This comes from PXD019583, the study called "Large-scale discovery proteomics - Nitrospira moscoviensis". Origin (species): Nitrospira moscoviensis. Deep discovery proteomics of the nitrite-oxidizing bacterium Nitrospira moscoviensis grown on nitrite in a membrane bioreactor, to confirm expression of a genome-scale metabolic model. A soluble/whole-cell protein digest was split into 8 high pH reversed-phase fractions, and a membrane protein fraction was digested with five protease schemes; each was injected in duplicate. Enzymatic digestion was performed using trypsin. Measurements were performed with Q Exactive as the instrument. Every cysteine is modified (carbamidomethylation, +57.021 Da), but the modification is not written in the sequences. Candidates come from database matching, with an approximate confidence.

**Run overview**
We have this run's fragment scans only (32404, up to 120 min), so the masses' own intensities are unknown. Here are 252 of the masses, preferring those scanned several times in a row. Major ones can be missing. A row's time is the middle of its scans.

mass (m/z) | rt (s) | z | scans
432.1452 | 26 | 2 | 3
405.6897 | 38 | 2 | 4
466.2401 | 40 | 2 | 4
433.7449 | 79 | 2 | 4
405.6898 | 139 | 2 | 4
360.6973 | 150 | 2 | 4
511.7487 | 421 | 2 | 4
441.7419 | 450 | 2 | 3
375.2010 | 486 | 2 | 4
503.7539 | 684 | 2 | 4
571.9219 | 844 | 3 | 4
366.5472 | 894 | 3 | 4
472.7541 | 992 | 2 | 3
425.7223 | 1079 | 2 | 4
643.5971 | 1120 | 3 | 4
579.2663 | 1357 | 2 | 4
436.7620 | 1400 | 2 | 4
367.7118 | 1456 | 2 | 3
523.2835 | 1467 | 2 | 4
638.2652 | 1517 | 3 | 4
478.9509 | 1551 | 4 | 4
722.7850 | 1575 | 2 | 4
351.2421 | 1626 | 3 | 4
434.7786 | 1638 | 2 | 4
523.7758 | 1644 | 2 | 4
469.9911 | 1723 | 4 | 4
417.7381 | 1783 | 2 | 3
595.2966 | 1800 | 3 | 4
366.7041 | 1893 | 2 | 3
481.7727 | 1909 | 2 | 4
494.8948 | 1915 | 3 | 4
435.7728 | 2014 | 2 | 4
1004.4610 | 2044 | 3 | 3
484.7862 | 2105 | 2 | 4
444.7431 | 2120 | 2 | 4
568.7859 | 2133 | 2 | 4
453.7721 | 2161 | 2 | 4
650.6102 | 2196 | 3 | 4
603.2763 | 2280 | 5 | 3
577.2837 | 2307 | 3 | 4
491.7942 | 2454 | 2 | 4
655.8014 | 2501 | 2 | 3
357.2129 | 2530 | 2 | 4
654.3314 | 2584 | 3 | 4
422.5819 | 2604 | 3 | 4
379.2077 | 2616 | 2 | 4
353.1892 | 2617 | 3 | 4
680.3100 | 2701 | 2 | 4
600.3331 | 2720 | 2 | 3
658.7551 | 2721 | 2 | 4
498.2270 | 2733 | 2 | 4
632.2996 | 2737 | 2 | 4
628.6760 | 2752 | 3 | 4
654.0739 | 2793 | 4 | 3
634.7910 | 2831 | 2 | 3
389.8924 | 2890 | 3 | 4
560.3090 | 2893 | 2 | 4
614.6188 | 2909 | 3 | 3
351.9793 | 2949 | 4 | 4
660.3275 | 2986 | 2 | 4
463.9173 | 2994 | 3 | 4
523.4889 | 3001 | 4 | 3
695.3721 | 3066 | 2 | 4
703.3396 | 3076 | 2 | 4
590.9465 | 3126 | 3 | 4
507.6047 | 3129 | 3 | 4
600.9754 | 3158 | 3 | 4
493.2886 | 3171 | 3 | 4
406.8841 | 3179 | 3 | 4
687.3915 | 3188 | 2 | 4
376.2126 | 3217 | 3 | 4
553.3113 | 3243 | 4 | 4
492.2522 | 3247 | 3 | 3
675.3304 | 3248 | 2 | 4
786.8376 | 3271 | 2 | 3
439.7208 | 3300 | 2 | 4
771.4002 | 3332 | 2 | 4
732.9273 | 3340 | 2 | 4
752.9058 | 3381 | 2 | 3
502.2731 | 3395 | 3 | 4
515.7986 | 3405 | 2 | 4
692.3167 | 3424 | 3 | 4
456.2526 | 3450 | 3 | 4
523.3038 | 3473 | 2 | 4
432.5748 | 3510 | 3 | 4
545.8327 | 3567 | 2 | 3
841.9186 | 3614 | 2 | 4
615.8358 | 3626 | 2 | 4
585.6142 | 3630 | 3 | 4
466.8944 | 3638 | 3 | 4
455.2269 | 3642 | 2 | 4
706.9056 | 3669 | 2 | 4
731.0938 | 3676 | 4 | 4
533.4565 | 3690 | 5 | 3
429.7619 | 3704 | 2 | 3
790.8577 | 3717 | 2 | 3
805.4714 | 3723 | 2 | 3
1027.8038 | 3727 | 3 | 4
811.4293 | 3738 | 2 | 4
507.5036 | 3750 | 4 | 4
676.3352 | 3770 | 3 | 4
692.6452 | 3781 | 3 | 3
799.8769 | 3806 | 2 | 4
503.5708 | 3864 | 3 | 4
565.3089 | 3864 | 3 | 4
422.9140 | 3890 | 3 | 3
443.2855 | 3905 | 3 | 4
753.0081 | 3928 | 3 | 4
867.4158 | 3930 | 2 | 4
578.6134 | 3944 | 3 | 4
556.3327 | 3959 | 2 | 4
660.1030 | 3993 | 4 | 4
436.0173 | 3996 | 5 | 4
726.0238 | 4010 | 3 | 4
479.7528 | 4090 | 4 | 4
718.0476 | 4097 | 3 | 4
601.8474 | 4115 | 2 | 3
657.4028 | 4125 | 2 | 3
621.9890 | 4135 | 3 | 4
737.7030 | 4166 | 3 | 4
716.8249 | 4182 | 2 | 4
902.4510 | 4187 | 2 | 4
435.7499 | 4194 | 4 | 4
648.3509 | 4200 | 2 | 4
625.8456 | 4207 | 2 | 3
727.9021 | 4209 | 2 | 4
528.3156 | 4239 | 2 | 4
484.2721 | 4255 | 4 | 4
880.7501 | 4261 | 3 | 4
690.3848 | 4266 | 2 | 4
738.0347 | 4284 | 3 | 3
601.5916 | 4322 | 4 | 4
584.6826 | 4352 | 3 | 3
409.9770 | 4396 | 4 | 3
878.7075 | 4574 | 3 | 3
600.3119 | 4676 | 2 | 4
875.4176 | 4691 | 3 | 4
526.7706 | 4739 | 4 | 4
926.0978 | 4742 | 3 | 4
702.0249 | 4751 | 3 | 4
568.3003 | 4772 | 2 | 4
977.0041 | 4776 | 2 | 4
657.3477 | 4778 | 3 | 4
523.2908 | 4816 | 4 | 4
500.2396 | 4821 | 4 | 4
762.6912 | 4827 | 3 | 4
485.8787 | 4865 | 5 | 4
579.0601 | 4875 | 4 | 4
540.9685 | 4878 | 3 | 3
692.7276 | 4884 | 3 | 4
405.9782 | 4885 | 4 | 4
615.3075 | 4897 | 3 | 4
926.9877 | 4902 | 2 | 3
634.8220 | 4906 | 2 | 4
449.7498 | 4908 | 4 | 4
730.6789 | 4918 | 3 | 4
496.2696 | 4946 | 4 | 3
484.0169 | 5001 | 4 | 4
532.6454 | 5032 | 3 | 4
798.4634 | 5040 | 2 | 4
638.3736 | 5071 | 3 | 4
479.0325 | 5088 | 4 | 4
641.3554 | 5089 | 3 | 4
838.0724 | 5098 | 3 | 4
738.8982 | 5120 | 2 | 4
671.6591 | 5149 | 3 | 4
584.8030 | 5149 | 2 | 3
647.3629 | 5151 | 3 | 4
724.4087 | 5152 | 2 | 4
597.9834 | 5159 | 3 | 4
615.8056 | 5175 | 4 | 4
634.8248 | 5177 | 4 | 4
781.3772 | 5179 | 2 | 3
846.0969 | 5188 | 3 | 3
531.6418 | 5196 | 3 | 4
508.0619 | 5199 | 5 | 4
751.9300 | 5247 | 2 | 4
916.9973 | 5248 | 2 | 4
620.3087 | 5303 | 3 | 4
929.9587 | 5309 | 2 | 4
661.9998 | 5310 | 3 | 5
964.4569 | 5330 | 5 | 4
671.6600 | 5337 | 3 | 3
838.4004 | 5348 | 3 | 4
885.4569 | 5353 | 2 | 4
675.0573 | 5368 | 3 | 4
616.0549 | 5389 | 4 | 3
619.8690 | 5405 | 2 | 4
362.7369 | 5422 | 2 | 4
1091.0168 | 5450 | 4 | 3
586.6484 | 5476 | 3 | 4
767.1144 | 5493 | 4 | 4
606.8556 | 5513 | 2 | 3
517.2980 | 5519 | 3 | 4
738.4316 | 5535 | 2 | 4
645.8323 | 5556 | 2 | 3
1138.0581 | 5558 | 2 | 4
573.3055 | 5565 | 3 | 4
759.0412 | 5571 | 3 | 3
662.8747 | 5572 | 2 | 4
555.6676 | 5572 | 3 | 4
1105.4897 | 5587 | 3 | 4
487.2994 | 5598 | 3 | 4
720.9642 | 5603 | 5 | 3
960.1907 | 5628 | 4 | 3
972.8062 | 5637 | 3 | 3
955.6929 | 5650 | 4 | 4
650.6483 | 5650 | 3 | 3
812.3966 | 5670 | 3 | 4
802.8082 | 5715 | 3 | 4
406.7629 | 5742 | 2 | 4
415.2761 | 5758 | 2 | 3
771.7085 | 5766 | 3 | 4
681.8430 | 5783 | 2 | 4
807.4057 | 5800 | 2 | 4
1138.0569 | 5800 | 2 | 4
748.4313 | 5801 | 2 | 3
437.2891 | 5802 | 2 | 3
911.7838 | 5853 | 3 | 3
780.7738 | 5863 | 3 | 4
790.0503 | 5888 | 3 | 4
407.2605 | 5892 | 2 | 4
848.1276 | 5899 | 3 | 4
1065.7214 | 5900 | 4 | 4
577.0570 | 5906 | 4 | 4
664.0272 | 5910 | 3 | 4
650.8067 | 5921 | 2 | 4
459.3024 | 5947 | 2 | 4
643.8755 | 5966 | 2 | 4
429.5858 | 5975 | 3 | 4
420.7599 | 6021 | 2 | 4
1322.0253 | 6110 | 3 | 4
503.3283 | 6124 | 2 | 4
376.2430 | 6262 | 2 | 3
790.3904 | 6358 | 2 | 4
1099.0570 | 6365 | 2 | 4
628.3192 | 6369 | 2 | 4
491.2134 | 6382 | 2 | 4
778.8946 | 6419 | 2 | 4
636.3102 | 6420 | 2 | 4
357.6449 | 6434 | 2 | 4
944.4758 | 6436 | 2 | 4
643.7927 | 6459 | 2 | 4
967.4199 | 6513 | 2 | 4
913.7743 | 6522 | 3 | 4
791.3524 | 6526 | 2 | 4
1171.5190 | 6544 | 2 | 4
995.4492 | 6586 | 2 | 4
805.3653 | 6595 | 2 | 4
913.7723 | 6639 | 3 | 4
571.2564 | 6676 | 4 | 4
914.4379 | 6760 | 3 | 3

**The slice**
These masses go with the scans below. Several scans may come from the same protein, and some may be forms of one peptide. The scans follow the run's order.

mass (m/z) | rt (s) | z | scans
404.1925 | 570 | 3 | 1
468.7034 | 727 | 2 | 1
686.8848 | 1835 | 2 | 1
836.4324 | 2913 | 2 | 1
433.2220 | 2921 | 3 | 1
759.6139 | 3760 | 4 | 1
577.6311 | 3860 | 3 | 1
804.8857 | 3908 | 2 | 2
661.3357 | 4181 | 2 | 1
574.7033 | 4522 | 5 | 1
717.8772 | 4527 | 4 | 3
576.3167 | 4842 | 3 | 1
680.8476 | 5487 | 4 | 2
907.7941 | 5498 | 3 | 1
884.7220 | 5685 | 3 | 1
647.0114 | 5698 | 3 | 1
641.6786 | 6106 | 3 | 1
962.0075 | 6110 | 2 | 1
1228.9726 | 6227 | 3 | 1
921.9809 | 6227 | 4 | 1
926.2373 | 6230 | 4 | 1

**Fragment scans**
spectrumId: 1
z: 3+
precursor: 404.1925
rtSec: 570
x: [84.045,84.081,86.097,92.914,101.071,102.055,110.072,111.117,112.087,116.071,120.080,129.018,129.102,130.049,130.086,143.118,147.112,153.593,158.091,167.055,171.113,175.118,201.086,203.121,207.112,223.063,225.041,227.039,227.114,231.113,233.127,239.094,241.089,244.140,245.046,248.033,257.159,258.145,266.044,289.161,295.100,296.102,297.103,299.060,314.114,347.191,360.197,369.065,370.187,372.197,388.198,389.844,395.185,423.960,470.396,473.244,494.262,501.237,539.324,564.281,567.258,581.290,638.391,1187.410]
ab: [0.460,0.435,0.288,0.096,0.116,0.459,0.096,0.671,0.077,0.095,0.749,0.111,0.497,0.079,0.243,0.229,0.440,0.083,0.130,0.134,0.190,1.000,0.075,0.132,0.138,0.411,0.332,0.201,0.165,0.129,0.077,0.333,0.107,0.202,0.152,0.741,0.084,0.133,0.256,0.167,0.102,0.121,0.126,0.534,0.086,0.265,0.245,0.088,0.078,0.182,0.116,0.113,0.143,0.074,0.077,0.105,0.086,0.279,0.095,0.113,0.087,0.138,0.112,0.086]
Leading candidate: SRQEESFAEK
Confidence: 99%
Competing matches: n/a
Fragment matches: 84.045 is immonium E-H2O | 84.081 is immonium K-NH3 | 101.071 is immonium Q | 102.055 is immonium E | 112.087 is immonium R-NH3 | 120.080 is immonium F | 129.102 is y1-H2O | 130.086 is y1-NH3 | 147.112 is y1 | 227.114 is b2-NH3 | 244.140 is b2 | 258.145 is y2-H2O | 347.191 is y3 | 372.197 is b3 | 473.244 is a4 | 494.262 is y4 | 501.237 is b4 | 581.290 is y5

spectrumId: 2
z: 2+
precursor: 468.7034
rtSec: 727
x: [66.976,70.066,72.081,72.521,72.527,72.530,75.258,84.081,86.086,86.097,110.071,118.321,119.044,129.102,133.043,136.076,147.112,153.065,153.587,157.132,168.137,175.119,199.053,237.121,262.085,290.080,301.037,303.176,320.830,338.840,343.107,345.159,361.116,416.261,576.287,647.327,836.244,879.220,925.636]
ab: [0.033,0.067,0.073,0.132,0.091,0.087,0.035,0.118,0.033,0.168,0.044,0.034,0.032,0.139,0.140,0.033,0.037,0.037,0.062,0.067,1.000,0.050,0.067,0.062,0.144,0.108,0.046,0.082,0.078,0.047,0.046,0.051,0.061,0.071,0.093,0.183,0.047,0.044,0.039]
Leading candidate: CEACLAGR
Confidence: 99%
Competing matches: n/a
Fragment matches: 86.097 is immonium L/I | 133.043 is a1 | 175.119 is y1 | 262.085 is a2 | 290.080 is b2 | 303.176 is y3 | 343.107 is b3-H2O | 345.159 is int ACL | 361.116 is b3 | 416.261 is y4 | 576.287 is y5 | 647.327 is y6

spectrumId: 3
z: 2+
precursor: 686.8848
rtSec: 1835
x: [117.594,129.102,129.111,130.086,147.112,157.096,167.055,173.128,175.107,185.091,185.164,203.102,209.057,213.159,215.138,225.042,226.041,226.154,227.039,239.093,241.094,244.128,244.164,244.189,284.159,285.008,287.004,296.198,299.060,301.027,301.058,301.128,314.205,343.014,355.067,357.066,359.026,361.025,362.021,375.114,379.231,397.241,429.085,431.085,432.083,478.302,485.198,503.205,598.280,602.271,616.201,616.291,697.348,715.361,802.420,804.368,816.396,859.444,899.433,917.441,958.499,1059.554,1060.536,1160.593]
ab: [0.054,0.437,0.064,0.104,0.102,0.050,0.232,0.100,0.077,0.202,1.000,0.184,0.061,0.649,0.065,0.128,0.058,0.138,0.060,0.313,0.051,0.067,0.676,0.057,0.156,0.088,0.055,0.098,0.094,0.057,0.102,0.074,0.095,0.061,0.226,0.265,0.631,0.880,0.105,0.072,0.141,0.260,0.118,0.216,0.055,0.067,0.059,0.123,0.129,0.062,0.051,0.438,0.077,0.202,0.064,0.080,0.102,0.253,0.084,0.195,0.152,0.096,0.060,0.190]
Leading candidate: VITTVGSDDKIPK
Confidence: 99%
Competing matches: n/a
Fragment matches: 129.102 is y1-H2O | 130.086 is y1-NH3 | 147.112 is y1 | 185.164 is a2 | 213.159 is b2 | 226.154 is y2-H2O | 244.128 is int VGS | 244.164 is y2 | 296.198 is b3-H2O | 314.205 is b3 | 375.114 is int GSDD | 397.241 is b4-H2O | 802.420 is y7 | 859.444 is y8 | 958.499 is y9 | 1059.554 is y10 | 1160.593 is y11

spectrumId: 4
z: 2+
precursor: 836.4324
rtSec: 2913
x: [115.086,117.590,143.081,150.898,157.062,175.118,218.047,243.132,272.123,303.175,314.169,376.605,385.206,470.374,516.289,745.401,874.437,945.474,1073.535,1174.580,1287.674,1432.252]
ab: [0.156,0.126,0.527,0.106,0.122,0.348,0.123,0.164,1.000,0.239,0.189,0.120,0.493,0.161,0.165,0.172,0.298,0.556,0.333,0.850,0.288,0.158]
Leading candidate: AAELITQAETQGGVGAR
Confidence: 99%
Competing matches: n/a
Fragment matches: 115.086 is a2 | 143.081 is b2 | 175.118 is y1 | 243.132 is int EL | 272.123 is b3 | 303.175 is y3 | 314.169 is int AEL | 385.206 is b4 | 516.289 is y6 | 745.401 is y8 | 874.437 is y9 | 945.474 is y10 | 1073.535 is y11 | 1174.580 is y12 | 1287.674 is y13

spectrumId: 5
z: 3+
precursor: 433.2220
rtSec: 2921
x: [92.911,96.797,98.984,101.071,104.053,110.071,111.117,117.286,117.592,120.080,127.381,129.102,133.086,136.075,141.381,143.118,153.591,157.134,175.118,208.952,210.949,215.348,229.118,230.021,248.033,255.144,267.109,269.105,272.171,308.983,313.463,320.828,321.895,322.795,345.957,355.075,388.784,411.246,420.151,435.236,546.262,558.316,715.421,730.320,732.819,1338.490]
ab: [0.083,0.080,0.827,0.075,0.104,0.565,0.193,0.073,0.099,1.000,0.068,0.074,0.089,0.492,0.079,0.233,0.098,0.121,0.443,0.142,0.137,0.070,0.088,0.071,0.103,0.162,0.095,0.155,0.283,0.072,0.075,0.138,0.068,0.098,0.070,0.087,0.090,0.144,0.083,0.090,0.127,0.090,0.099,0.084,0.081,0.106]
Leading candidate: none found

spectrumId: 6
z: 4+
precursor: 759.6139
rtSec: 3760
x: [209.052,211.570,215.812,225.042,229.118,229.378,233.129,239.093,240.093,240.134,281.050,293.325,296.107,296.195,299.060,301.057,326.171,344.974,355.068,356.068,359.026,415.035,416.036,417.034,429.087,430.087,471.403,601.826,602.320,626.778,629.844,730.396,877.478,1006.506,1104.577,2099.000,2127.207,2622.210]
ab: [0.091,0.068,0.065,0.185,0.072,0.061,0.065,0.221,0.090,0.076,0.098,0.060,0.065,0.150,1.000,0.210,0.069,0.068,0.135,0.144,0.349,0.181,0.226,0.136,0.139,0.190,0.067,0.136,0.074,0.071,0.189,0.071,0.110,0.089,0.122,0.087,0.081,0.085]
Leading candidate: no peptide assigned

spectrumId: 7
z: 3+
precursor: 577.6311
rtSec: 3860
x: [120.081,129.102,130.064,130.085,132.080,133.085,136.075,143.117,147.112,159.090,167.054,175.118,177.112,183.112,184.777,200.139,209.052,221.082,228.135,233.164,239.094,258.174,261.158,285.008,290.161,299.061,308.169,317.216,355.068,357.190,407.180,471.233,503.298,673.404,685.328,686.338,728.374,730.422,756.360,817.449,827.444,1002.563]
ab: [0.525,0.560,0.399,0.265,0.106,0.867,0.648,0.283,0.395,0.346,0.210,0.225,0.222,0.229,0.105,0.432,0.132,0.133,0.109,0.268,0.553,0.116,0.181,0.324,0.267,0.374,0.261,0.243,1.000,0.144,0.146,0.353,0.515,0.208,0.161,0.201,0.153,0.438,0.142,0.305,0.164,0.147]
Leading candidate: GIHYVDAGTSGGIWGLK
Confidence: 99%
Competing matches: n/a
Fragment matches: 129.102 is y1-H2O | 130.085 is y1-NH3 | 136.075 is immonium Y | 143.117 is a2 | 147.112 is y1 | 159.090 is immonium W | 228.135 is int GGI | 290.161 is b3-H2O | 308.169 is b3 | 317.216 is y3 | 357.190 is int GIW | 471.233 is b4 | 503.298 is y4 | 673.404 is y6 | 685.328 is b6 | 728.374 is a7 | 730.422 is y7 | 756.360 is b7 | 817.449 is y8

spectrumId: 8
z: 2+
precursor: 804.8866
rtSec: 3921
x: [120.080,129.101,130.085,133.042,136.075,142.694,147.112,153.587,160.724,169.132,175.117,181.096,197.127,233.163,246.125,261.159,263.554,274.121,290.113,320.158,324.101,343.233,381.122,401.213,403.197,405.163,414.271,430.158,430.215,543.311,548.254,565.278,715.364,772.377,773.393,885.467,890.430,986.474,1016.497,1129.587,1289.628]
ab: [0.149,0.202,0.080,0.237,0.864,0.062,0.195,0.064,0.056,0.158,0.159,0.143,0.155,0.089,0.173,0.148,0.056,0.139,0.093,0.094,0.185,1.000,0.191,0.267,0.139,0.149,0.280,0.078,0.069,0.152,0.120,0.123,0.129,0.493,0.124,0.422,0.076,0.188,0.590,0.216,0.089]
Leading candidate: VGYCLMIGGDEAPVK
Confidence: 99%
Competing matches: n/a
Fragment matches: 129.101 is a2 | 130.085 is y1-NH3 | 133.042 is immonium C(cam) | 136.075 is immonium Y | 147.112 is y1 | 169.132 is int PV-CO | 197.127 is int PV | 246.125 is int CL-CO | 274.121 is int CL | 320.158 is b3 | 324.101 is int YC | 343.233 is y3 | 381.122 is int GYC | 405.163 is int CLM | 414.271 is y4 | 543.311 is y5 | 715.364 is y7 | 772.377 is y8 | 885.467 is y9 | 1016.497 is y10 | 1129.587 is y11 | 1289.628 is y12

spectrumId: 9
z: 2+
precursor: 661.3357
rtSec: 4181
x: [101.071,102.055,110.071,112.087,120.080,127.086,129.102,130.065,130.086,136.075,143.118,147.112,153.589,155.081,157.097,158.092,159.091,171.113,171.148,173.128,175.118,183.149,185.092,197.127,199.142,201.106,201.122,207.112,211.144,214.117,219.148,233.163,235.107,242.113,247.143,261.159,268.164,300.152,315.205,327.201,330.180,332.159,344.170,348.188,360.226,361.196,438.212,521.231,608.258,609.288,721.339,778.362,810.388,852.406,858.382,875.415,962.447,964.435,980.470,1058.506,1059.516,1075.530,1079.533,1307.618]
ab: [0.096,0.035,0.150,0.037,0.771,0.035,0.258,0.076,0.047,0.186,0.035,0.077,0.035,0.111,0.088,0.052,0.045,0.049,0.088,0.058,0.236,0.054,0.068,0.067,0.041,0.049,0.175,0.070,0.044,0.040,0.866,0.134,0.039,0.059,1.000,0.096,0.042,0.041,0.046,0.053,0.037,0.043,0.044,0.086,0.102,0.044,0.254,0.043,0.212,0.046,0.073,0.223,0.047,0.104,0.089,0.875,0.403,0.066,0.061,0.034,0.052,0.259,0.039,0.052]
Leading candidate: VFLSPGISCWR
Confidence: 99%
Competing matches: n/a
Fragment matches: 112.087 is immonium R-NH3 | 120.080 is immonium F | 127.086 is int PG-CO | 143.118 is int GI-CO | 155.081 is int PG | 157.097 is int SP-CO | 158.092 is y1-NH3 | 159.091 is immonium W | 171.113 is int GI | 173.128 is int LS-CO | 175.118 is y1 | 185.092 is int SP | 201.122 is int LS | 219.148 is a2 | 233.163 is int FL-CO | 242.113 is int SPG | 247.143 is b2 | 261.159 is int FL | 268.164 is int PGI | 330.180 is int FLS-H2O | 344.170 is y2-NH3 | 348.188 is int FLS | 360.226 is b3 | 361.196 is y2 | 438.212 is y7 2+ | 521.231 is y3 | 608.258 is y4 | 721.339 is y5 | 778.362 is y6 | 858.382 is y7-NH3 | 875.415 is y7 | 962.447 is y8 | 1058.506 is y9-NH3 | 1075.530 is y9

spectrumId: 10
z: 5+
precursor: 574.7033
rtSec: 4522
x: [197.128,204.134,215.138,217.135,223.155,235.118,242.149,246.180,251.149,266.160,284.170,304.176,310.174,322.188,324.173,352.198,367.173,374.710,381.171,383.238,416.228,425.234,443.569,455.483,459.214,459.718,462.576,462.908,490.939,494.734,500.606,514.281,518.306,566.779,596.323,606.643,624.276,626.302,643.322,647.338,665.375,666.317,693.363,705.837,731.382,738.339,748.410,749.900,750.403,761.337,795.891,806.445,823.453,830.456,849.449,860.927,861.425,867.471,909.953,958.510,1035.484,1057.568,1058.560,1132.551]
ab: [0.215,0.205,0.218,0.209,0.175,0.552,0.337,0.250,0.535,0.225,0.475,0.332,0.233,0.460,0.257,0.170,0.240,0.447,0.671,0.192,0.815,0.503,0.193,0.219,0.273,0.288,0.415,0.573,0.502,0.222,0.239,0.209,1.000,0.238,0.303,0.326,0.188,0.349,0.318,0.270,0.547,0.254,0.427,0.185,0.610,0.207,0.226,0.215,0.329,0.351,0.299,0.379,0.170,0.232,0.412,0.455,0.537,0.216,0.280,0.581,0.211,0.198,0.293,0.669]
Leading candidate: HLAPVFTTLAPPDGWAHVGAVGAGHYVK isolated at M+1
Confidence: 90%
Competing matches: n/a
Fragment matches: 223.155 is a2 | 246.180 is y2 | 251.149 is b2 | 304.176 is b3-H2O | 322.188 is b3 | 374.710 is b7-H2O 2+ | 425.234 is b8-H2O 2+ | 518.306 is b5 | 606.643 is y18 3+ | 624.276 is int PPDGWA | 665.375 is b6 | 731.382 is y7 | 748.410 is b7-H2O | 830.456 is y8 | 849.449 is b8-H2O | 860.927 is y17 2+ | 861.425 is y17 2+ isotope | 867.471 is b8 | 958.510 is y10 | 1057.568 is y11

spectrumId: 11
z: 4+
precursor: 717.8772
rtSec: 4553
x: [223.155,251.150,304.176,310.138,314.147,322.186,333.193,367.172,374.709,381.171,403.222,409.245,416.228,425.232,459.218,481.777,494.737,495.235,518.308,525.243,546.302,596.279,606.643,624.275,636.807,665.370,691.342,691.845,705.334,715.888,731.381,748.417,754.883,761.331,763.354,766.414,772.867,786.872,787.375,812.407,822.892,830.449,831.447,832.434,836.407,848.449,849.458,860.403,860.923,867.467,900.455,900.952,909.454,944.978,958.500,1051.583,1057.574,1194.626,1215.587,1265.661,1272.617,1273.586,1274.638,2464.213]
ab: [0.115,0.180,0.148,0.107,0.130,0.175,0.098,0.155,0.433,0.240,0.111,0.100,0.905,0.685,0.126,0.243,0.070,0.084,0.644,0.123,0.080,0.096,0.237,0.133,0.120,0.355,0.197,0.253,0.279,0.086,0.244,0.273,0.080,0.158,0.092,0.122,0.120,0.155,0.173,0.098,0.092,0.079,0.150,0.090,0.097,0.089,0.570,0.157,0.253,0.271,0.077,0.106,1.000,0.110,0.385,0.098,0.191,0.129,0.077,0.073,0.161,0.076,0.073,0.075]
Leading candidate: HLAPVFTTLAPPDGWAHVGAVGAGHYVK
Confidence: 99%
Competing matches: n/a
Fragment matches: 223.155 is a2 | 251.150 is b2 | 304.176 is b3-H2O | 310.138 is int PPD | 322.186 is b3 | 333.193 is b6 2+ | 374.709 is b7-H2O 2+ | 409.245 is y3 | 425.232 is b8-H2O 2+ | 481.777 is b9-H2O 2+ | 518.308 is b5 | 546.302 is y4 | 606.643 is y18 3+ | 624.275 is int PPDGWA | 665.370 is b6 | 731.381 is y7 | 748.417 is b7-H2O | 754.883 is y15 2+ | 766.414 is b7 | 812.407 is y16 2+ | 830.449 is y8 | 849.458 is b8-H2O | 860.923 is y17 2+ | 867.467 is b8 | 900.455 is y18-H2O 2+ | 900.952 is y18-NH3 2+ | 909.454 is y18 2+ | 944.978 is y19 2+ | 958.500 is y10 | 1051.583 is b10 | 1057.574 is y11 | 1194.626 is y12 | 1265.661 is y13

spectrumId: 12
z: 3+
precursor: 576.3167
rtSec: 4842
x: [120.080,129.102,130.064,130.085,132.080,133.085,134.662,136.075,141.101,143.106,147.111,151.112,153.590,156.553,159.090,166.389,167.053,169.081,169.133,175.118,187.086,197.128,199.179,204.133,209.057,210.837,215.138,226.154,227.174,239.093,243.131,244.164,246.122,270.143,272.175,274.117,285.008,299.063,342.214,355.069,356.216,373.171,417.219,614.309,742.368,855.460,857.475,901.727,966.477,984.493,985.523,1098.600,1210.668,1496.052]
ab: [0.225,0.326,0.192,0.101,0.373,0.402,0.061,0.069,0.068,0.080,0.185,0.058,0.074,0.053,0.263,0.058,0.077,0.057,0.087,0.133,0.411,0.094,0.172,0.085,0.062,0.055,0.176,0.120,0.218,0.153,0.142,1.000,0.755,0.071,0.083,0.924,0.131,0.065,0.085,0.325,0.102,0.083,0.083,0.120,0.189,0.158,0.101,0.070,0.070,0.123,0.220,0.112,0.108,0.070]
Leading candidate: SWLLELGAGALKEDPK
Confidence: 90%
Competing matches: n/a
Fragment matches: 129.102 is y1-H2O | 130.085 is y1-NH3 | 147.111 is y1 | 159.090 is immonium W | 226.154 is y2-H2O | 244.164 is y2 | 246.122 is a2 | 274.117 is b2 | 356.216 is int LLE | 373.171 is int KED | 857.475 is y8 | 985.523 is y10 | 1098.600 is y11

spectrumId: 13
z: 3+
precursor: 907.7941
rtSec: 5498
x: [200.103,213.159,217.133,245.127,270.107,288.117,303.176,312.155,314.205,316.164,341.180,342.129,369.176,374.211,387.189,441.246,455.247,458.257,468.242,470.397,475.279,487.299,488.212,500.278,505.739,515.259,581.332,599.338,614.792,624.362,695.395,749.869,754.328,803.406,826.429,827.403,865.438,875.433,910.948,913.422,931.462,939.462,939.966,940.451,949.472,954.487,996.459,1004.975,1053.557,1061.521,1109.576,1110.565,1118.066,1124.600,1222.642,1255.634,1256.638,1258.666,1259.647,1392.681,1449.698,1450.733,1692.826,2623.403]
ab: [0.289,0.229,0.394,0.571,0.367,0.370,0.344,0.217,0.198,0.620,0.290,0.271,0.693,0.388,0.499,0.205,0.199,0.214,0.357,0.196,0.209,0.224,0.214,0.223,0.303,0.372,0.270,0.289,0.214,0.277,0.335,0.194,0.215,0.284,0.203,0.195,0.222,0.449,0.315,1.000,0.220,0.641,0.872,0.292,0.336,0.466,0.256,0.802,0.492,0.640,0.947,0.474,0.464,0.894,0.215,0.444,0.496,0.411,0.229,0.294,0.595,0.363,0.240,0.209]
Leading candidate: VGETVLIMGAGSGVGHMAVQMAHLAGAR isolated at M+1
Confidence: 99%
Competing matches: n/a
Fragment matches: 200.103 is int AGA | 213.159 is int VL | 270.107 is int GET-H2O | 288.117 is int GET | 303.176 is y3 | 314.205 is int TVL | 369.176 is b4-H2O | 374.211 is y4 | 387.189 is b4 | 468.242 is b5-H2O | 487.299 is y5 | 581.332 is b6-H2O | 599.338 is b6 | 624.362 is y6 | 695.395 is y7 | 803.406 is y16 2+ | 826.429 is y8 | 875.433 is y18 2+ | 910.948 is y19 2+ | 939.462 is y20 2+ | 939.966 is y20 2+ isotope | 954.487 is y9 | 996.459 is y21-NH3 2+ | 1004.975 is y21 2+ | 1053.557 is y10 | 1061.521 is y22 2+ | 1109.576 is y23-NH3 2+ | 1118.066 is y23 2+ | 1124.600 is y11 | 1255.634 is y12 | 1256.638 is y12 isotope | 1392.681 is y13 | 1449.698 is y14 | 1692.826 is y17

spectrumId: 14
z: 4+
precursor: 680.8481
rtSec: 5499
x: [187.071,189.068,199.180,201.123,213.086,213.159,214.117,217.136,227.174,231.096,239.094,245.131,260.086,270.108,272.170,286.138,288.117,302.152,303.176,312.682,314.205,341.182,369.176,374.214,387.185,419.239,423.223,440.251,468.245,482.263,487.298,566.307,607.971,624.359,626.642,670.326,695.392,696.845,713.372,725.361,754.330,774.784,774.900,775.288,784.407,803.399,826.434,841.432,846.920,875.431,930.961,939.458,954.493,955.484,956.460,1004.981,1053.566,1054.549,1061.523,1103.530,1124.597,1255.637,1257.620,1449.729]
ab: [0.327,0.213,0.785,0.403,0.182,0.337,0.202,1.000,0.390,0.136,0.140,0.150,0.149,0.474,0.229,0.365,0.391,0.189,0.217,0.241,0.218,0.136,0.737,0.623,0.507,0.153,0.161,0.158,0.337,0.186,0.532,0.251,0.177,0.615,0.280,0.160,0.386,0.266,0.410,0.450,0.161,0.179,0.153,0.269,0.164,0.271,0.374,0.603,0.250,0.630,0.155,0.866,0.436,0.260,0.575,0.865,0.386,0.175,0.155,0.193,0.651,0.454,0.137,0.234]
Leading candidate: VGETVLIMGAGSGVGHMAVQMAHLAGAR
Confidence: 99%
Competing matches: n/a
Fragment matches: 187.071 is int GE | 189.068 is int MG | 199.180 is int LI-CO | 201.123 is int TV | 213.086 is int ET-H2O | 213.159 is int VL | 214.117 is int GVG | 217.136 is int IM-CO | 227.174 is int LI | 231.096 is int ET | 245.131 is int IM | 270.108 is int GET-H2O | 286.138 is b3 | 288.117 is int GET | 302.152 is int IMG | 303.176 is y3 | 312.682 is y6 2+ | 314.205 is int TVL | 369.176 is b4-H2O | 374.214 is y4 | 387.185 is b4 | 468.245 is b5-H2O | 487.298 is y5 | 624.359 is y6 | 626.642 is y20 3+ | 670.326 is y21 3+ | 695.392 is y7 | 696.845 is y13 2+ | 725.361 is y14 2+ | 774.900 is y15 2+ | 803.399 is y16 2+ | 826.434 is y8 | 846.920 is y17 2+ | 875.431 is y18 2+ | 930.961 is y20-NH3 2+ | 939.458 is y20 2+ | 954.493 is y9 | 1004.981 is y21 2+ | 1053.566 is y10 | 1061.523 is y22 2+ | 1124.597 is y11 | 1255.637 is y12 | 1449.729 is y14

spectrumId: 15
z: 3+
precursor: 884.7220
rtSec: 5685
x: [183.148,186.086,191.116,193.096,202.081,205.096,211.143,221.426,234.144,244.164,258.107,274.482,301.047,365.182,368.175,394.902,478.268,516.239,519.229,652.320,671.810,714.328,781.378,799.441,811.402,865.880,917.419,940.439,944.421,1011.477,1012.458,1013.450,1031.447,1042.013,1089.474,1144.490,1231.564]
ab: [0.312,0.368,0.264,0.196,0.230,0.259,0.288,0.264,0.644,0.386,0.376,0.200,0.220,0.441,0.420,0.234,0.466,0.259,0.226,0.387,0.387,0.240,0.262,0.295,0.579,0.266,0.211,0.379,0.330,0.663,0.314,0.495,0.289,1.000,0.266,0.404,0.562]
Leading candidate: MVHNGIEYSMMQGYAEGFELMSK
Confidence: 99%
Competing matches: n/a
Fragment matches: 186.086 is int QG | 205.096 is int GF | 234.144 is y2 | 258.107 is int AEG | 365.182 is y3 | 368.175 is b3 | 478.268 is y4 | 516.239 is b9 2+ | 652.320 is b6 | 671.810 is y12-NH3 2+ | 811.402 is y7 | 940.439 is y8 | 944.421 is b8 | 1011.477 is y9 | 1013.450 is b9-H2O | 1031.447 is b9 | 1144.490 is b20 2+ | 1231.564 is y11

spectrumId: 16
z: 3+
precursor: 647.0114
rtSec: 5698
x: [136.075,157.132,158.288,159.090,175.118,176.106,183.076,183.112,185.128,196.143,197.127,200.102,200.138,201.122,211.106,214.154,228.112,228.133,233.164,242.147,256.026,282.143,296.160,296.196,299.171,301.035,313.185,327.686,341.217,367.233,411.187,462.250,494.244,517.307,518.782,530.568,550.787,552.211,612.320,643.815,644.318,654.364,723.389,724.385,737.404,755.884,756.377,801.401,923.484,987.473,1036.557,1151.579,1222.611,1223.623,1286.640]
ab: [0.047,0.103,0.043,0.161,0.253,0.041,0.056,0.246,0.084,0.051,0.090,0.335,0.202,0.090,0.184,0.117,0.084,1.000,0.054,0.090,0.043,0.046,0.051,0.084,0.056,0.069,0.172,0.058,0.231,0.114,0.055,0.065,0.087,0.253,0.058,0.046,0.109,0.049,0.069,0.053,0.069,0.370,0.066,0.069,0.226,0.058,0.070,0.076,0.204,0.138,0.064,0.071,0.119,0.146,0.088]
Leading candidate: LNLAQIADLWM[Oxidation]HGSVVR
Confidence: 99%
Competing matches: n/a
Fragment matches: 157.132 is int LA-CO | 159.090 is immonium W | 175.118 is y1 | 185.128 is int LA | 200.102 is int AQ | 200.138 is a2 | 211.106 is b2-NH3 | 214.154 is int QI-CO | 228.133 is b2 | 242.147 is int QI | 299.171 is int NLA | 313.185 is int LAQ | 327.686 is y6 2+ | 341.217 is b3 | 494.244 is y8 2+ | 517.307 is y5 | 518.782 is y9-CH4SO 2+ | 550.787 is y9 2+ | 643.815 is y11 2+ | 644.318 is y11 2+ isotope | 654.364 is y6 | 737.404 is y7-CH4SO | 801.401 is y7 | 923.484 is y8-CH4SO | 987.473 is y8 | 1286.640 is y11

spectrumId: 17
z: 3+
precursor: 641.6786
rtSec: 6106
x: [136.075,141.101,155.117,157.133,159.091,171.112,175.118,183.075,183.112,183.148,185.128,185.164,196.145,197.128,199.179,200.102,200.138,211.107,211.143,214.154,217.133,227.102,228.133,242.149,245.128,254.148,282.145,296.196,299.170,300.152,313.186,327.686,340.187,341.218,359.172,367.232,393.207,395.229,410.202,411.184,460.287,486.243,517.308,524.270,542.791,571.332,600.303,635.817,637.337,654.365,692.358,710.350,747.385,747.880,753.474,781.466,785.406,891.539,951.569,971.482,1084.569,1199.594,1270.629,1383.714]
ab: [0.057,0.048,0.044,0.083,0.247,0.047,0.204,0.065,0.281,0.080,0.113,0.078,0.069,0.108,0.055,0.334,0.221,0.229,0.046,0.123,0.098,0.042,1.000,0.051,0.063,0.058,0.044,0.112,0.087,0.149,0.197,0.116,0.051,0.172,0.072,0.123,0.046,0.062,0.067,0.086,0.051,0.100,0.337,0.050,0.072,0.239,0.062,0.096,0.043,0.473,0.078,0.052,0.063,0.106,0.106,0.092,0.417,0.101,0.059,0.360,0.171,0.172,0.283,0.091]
Relative to scan 16, this peptide measures about 16.00 Da lighter. The peaks in common include scan 16's b2, b3, y1, y5, y6 and y6 2+. Moved by the same mass, divided by the ion's charge: that scan's y7 to 785.406, y8 to 971.482, y8 2+ to 486.243, y9 2+ to 542.791, y11 to 1270.629.
Leading candidate: LNLAQIADLWMHGSVVR
Confidence: 99%
Competing matches: n/a
Fragment matches: 157.133 is int LA-CO | 159.091 is immonium W | 175.118 is y1 | 185.128 is int LA | 200.102 is int AQ | 200.138 is a2 | 211.107 is b2-NH3 | 214.154 is int QI-CO | 228.133 is b2 | 242.149 is int QI | 299.170 is int NLA | 300.152 is int IAD | 313.186 is int LAQ | 327.686 is y6 2+ | 341.218 is b3 | 393.207 is y7 2+ | 395.229 is b4-NH3 | 460.287 is y4 | 486.243 is y8 2+ | 517.308 is y5 | 542.791 is y9 2+ | 600.303 is y10 2+ | 635.817 is y11 2+ | 637.337 is y6-NH3 | 654.365 is y6 | 692.358 is y12 2+ | 747.385 is y13-H2O 2+ | 747.880 is y13-NH3 2+ | 785.406 is y7 | 971.482 is y8 | 1084.569 is y9 | 1199.594 is y10 | 1270.629 is y11 | 1383.714 is y12
Further peaks fit a co-eluting peptide: RFPIGPILGITPFNFPLNLVAHK/4 at m/z 641.12, with 571.332 is b5 | 781.466 is b7 | 891.539 is y8 | 951.569 is b9

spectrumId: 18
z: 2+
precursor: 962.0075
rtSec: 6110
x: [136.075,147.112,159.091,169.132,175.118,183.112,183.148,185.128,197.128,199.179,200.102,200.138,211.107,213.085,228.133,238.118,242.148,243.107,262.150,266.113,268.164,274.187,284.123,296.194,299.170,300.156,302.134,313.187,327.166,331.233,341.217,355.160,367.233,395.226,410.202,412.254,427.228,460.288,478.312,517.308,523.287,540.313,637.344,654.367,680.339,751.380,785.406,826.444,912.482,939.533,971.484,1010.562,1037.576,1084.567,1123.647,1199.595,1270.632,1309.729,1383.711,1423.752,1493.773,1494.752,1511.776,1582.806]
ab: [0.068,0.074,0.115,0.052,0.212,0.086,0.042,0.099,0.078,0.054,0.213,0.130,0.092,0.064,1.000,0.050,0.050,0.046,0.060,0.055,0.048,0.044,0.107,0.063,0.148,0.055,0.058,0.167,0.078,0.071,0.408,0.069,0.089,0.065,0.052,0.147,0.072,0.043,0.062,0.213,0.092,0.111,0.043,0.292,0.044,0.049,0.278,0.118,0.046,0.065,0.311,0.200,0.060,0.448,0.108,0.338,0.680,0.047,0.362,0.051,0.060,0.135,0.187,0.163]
Same neutral mass as scan 17, at another charge and at about the same time. The peaks in common include scan 17's y5, y6, y7, y8, y9, y10, y11 and y12.
Leading candidate: LNLAQIADLWMHGSVVR
Confidence: 90%
Competing matches: n/a
Fragment matches: 159.091 is immonium W | 175.118 is y1 | 185.128 is int LA | 200.102 is int AQ | 200.138 is a2 | 211.107 is b2-NH3 | 228.133 is b2 | 242.148 is int QI | 274.187 is y2 | 299.170 is int NLA | 300.156 is int IAD | 313.187 is int LAQ | 341.217 is b3 | 395.226 is b4-NH3 | 412.254 is b4 | 427.228 is int NLAQ | 460.288 is y4 | 517.308 is y5 | 523.287 is b5-NH3 | 540.313 is b5 | 637.344 is y6-NH3 | 654.367 is y6 | 785.406 is y7 | 971.484 is y8 | 1084.567 is y9 | 1199.595 is y10 | 1270.632 is y11 | 1383.711 is y12 | 1493.773 is y13-H2O | 1494.752 is y13-NH3 | 1511.776 is y13 | 1582.806 is y14

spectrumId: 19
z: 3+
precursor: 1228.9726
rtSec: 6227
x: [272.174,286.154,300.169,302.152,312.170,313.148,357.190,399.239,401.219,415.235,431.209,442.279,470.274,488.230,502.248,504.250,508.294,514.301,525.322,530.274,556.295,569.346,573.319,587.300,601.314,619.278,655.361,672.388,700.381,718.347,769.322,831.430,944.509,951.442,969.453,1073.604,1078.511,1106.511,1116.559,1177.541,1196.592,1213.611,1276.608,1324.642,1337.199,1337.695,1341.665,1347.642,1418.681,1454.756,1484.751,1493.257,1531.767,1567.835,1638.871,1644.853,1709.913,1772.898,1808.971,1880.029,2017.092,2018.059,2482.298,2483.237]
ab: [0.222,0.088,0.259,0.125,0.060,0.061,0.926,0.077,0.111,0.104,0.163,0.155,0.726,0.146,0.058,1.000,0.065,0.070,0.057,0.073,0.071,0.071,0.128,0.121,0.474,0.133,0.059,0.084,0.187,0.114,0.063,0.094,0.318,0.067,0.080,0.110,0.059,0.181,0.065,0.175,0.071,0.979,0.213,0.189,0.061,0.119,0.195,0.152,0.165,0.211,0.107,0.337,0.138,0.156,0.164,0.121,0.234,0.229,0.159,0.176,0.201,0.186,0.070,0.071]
Leading candidate: AVWIMVPSGAPTEETVHAVAALLQPGDIIVDGGNTR
Confidence: 99%
Competing matches: n/a
Fragment matches: 272.174 is int WI-CO | 286.154 is int VW | 300.169 is int WI | 313.148 is int PSGA | 357.190 is b3 | 399.239 is int VWI | 431.209 is int WIM | 442.279 is a4 | 470.274 is b4 | 504.250 is y5 | 530.274 is y10 2+ | 573.319 is a5 | 601.314 is b5 | 619.278 is y6 | 672.388 is a6 | 700.381 is b6 | 718.347 is y7 | 831.430 is y8 | 944.509 is y9 | 1116.559 is y11 | 1196.592 is y12-NH3 | 1213.611 is y12 | 1324.642 is y13-NH3 | 1337.199 is y26 2+ | 1337.695 is y26 2+ isotope | 1341.665 is y13 | 1454.756 is y14 | 1484.751 is y30-NH3 2+ | 1493.257 is y30 2+ | 1567.835 is y15 | 1638.871 is y16 | 1709.913 is y17 | 1808.971 is y18 | 1880.029 is y19 | 2017.092 is y20

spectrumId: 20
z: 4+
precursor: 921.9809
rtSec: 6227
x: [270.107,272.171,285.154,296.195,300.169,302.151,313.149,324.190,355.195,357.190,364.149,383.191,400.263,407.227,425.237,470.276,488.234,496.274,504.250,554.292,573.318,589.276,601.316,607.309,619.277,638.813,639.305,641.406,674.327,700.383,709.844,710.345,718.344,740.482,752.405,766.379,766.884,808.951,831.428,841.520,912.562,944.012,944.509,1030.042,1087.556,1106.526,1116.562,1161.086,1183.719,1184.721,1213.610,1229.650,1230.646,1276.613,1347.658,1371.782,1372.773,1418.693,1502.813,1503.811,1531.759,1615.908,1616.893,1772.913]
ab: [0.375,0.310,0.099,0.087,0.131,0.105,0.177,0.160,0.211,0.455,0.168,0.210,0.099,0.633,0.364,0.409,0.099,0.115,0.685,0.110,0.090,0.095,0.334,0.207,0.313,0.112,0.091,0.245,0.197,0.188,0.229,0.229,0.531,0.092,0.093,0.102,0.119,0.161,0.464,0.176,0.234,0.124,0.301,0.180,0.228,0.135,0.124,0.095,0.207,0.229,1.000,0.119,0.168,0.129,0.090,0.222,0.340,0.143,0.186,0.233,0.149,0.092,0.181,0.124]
Same neutral mass as scan 19, in a different charge state and at about the same time. The peaks in common include that scan's b6, y5, y6, y7, y8, y9, y11 and y12.
Leading candidate: AVWIMVPSGAPTEETVHAVAALLQPGDIIVDGGNTR
Confidence: 90%
Competing matches: n/a
Fragment matches: 270.107 is int PGD | 313.149 is int PSGA | 357.190 is b3 | 383.191 is int PGDI | 470.276 is b4 | 496.274 is int PGDII | 504.250 is y5 | 573.318 is a5 | 601.316 is b5 | 607.309 is y12 2+ | 619.277 is y6 | 700.383 is b6 | 718.344 is y7 | 831.428 is y8 | 944.509 is y9 | 1116.562 is y11 | 1213.610 is y12

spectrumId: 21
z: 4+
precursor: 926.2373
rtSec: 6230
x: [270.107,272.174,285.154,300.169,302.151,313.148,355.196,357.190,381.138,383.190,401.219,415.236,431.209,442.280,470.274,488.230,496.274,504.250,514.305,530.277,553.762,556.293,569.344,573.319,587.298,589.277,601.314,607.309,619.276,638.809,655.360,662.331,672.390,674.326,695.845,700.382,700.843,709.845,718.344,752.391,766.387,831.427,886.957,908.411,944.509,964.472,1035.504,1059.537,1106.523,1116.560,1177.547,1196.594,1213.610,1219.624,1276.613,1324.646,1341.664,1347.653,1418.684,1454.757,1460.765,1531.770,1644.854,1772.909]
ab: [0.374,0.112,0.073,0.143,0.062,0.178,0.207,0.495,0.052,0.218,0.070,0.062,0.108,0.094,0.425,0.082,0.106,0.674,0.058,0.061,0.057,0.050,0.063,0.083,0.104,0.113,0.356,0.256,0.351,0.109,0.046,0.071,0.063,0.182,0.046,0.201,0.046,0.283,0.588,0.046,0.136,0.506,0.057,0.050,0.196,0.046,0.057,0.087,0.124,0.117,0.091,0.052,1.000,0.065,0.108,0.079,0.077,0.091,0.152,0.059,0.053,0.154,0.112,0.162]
Leading candidate: AVWIMVPSGAPTEETVH[Oxidation]AVAALLQPGDIIVDGGNTR isolated at M+1
Confidence: 45%
Competing matches: AVWIMVP[Oxidation]SGAPTEETVHAVAALLQPGDIIVDGGNTR isolated at M+1 (confidence 20%); AVWIMVPSGAP[Oxidation]TEETVHAVAALLQPGDIIVDGGNTR isolated at M+1 (confidence 20%)
Positional isomers that this scan does not fully resolve.
Fragment matches (first sequence): 270.107 is int PGD | 272.174 is int WI-CO | 300.169 is int WI | 313.148 is int PSGA | 357.190 is b3 | 383.190 is int PGDI | 431.209 is int WIM | 442.280 is a4 | 470.274 is b4 | 496.274 is int PGDII | 504.250 is y5 | 530.277 is y10 2+ | 573.319 is a5 | 601.314 is b5 | 607.309 is y12 2+ | 619.276 is y6 | 662.331 is y13-H2O 2+ | 672.390 is a6 | 700.382 is b6 | 718.344 is y7 | 831.427 is y8 | 944.509 is y9 | 1059.537 is y10 | 1116.560 is y11 | 1196.594 is y12-NH3 | 1213.610 is y12 | 1324.646 is y13-NH3 | 1341.664 is y13 | 1454.757 is y14

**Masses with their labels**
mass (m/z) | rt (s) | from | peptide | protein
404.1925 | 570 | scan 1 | SRQEESFAEK | gnd
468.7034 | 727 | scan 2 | CEACLAGR | Putative NAD-dependent alcohol dehydrogenase (A0A0K2GB28)
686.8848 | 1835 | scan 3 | VITTVGSDDKIPK | Putative NAD-dependent alcohol dehydrogenase (A0A0K2GB28)
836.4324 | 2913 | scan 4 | AAELITQAETQGGVGAR | gnd
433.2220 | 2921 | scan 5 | unlabelled | -
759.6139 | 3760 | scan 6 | unlabelled | -
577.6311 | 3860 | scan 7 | GIHYVDAGTSGGIWGLK | gnd
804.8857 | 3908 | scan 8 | VGYCLMIGGDEAPVK | gnd
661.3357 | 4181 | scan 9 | VFLSPGISCWR | Putative NAD-dependent alcohol dehydrogenase (A0A0K2GB28)
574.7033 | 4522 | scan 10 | HLAPVFTTLAPPDGWAHVGAVGAGHYVK isolated at M+1 | gnd
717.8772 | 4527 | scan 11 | HLAPVFTTLAPPDGWAHVGAVGAGHYVK | gnd
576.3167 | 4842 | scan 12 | SWLLELGAGALKEDPK | gnd
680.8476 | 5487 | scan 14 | VGETVLIMGAGSGVGHMAVQMAHLAGAR | Putative NAD-dependent alcohol dehydrogenase (A0A0K2GB28)
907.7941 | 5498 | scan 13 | VGETVLIMGAGSGVGHMAVQMAHLAGAR isolated at M+1 | Putative NAD-dependent alcohol dehydrogenase (A0A0K2GB28)
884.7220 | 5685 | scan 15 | MVHNGIEYSMMQGYAEGFELMSK | gnd
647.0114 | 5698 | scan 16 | LNLAQIADLWM[Oxidation]HGSVVR | gnd
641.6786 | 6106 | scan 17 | LNLAQIADLWMHGSVVR | gnd
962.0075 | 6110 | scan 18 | LNLAQIADLWMHGSVVR | gnd
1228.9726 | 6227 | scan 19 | AVWIMVPSGAPTEETVHAVAALLQPGDIIVDGGNTR | gnd
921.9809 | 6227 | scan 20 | AVWIMVPSGAPTEETVHAVAALLQPGDIIVDGGNTR | gnd
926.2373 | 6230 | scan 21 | AVWIMVPSGAPTEETVH[Oxidation]AVAALLQPGDIIVDGGNTR isolated at M+1 (site uncertain) | gnd

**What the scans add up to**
- Scans 1, 4, 7, 8, 10, 11, 12, 15, 16, 17, 18, 19, 20 and 21: 9 peptides of 6-phosphogluconate dehydrogenase (Decarboxylating) (gnd, A0A0K2GAZ1). These scans cover residues 32-48, 62-97, 112-194, 199-231 and 272-281 of its 297 residues.
- Scans 2, 3, 9, 13 and 14: 4 peptides of Putative NAD-dependent alcohol dehydrogenase (NITMOv2_1733, A0A0K2GB28). These scans cover residues 85-103 and 166-206 of its 342 residues.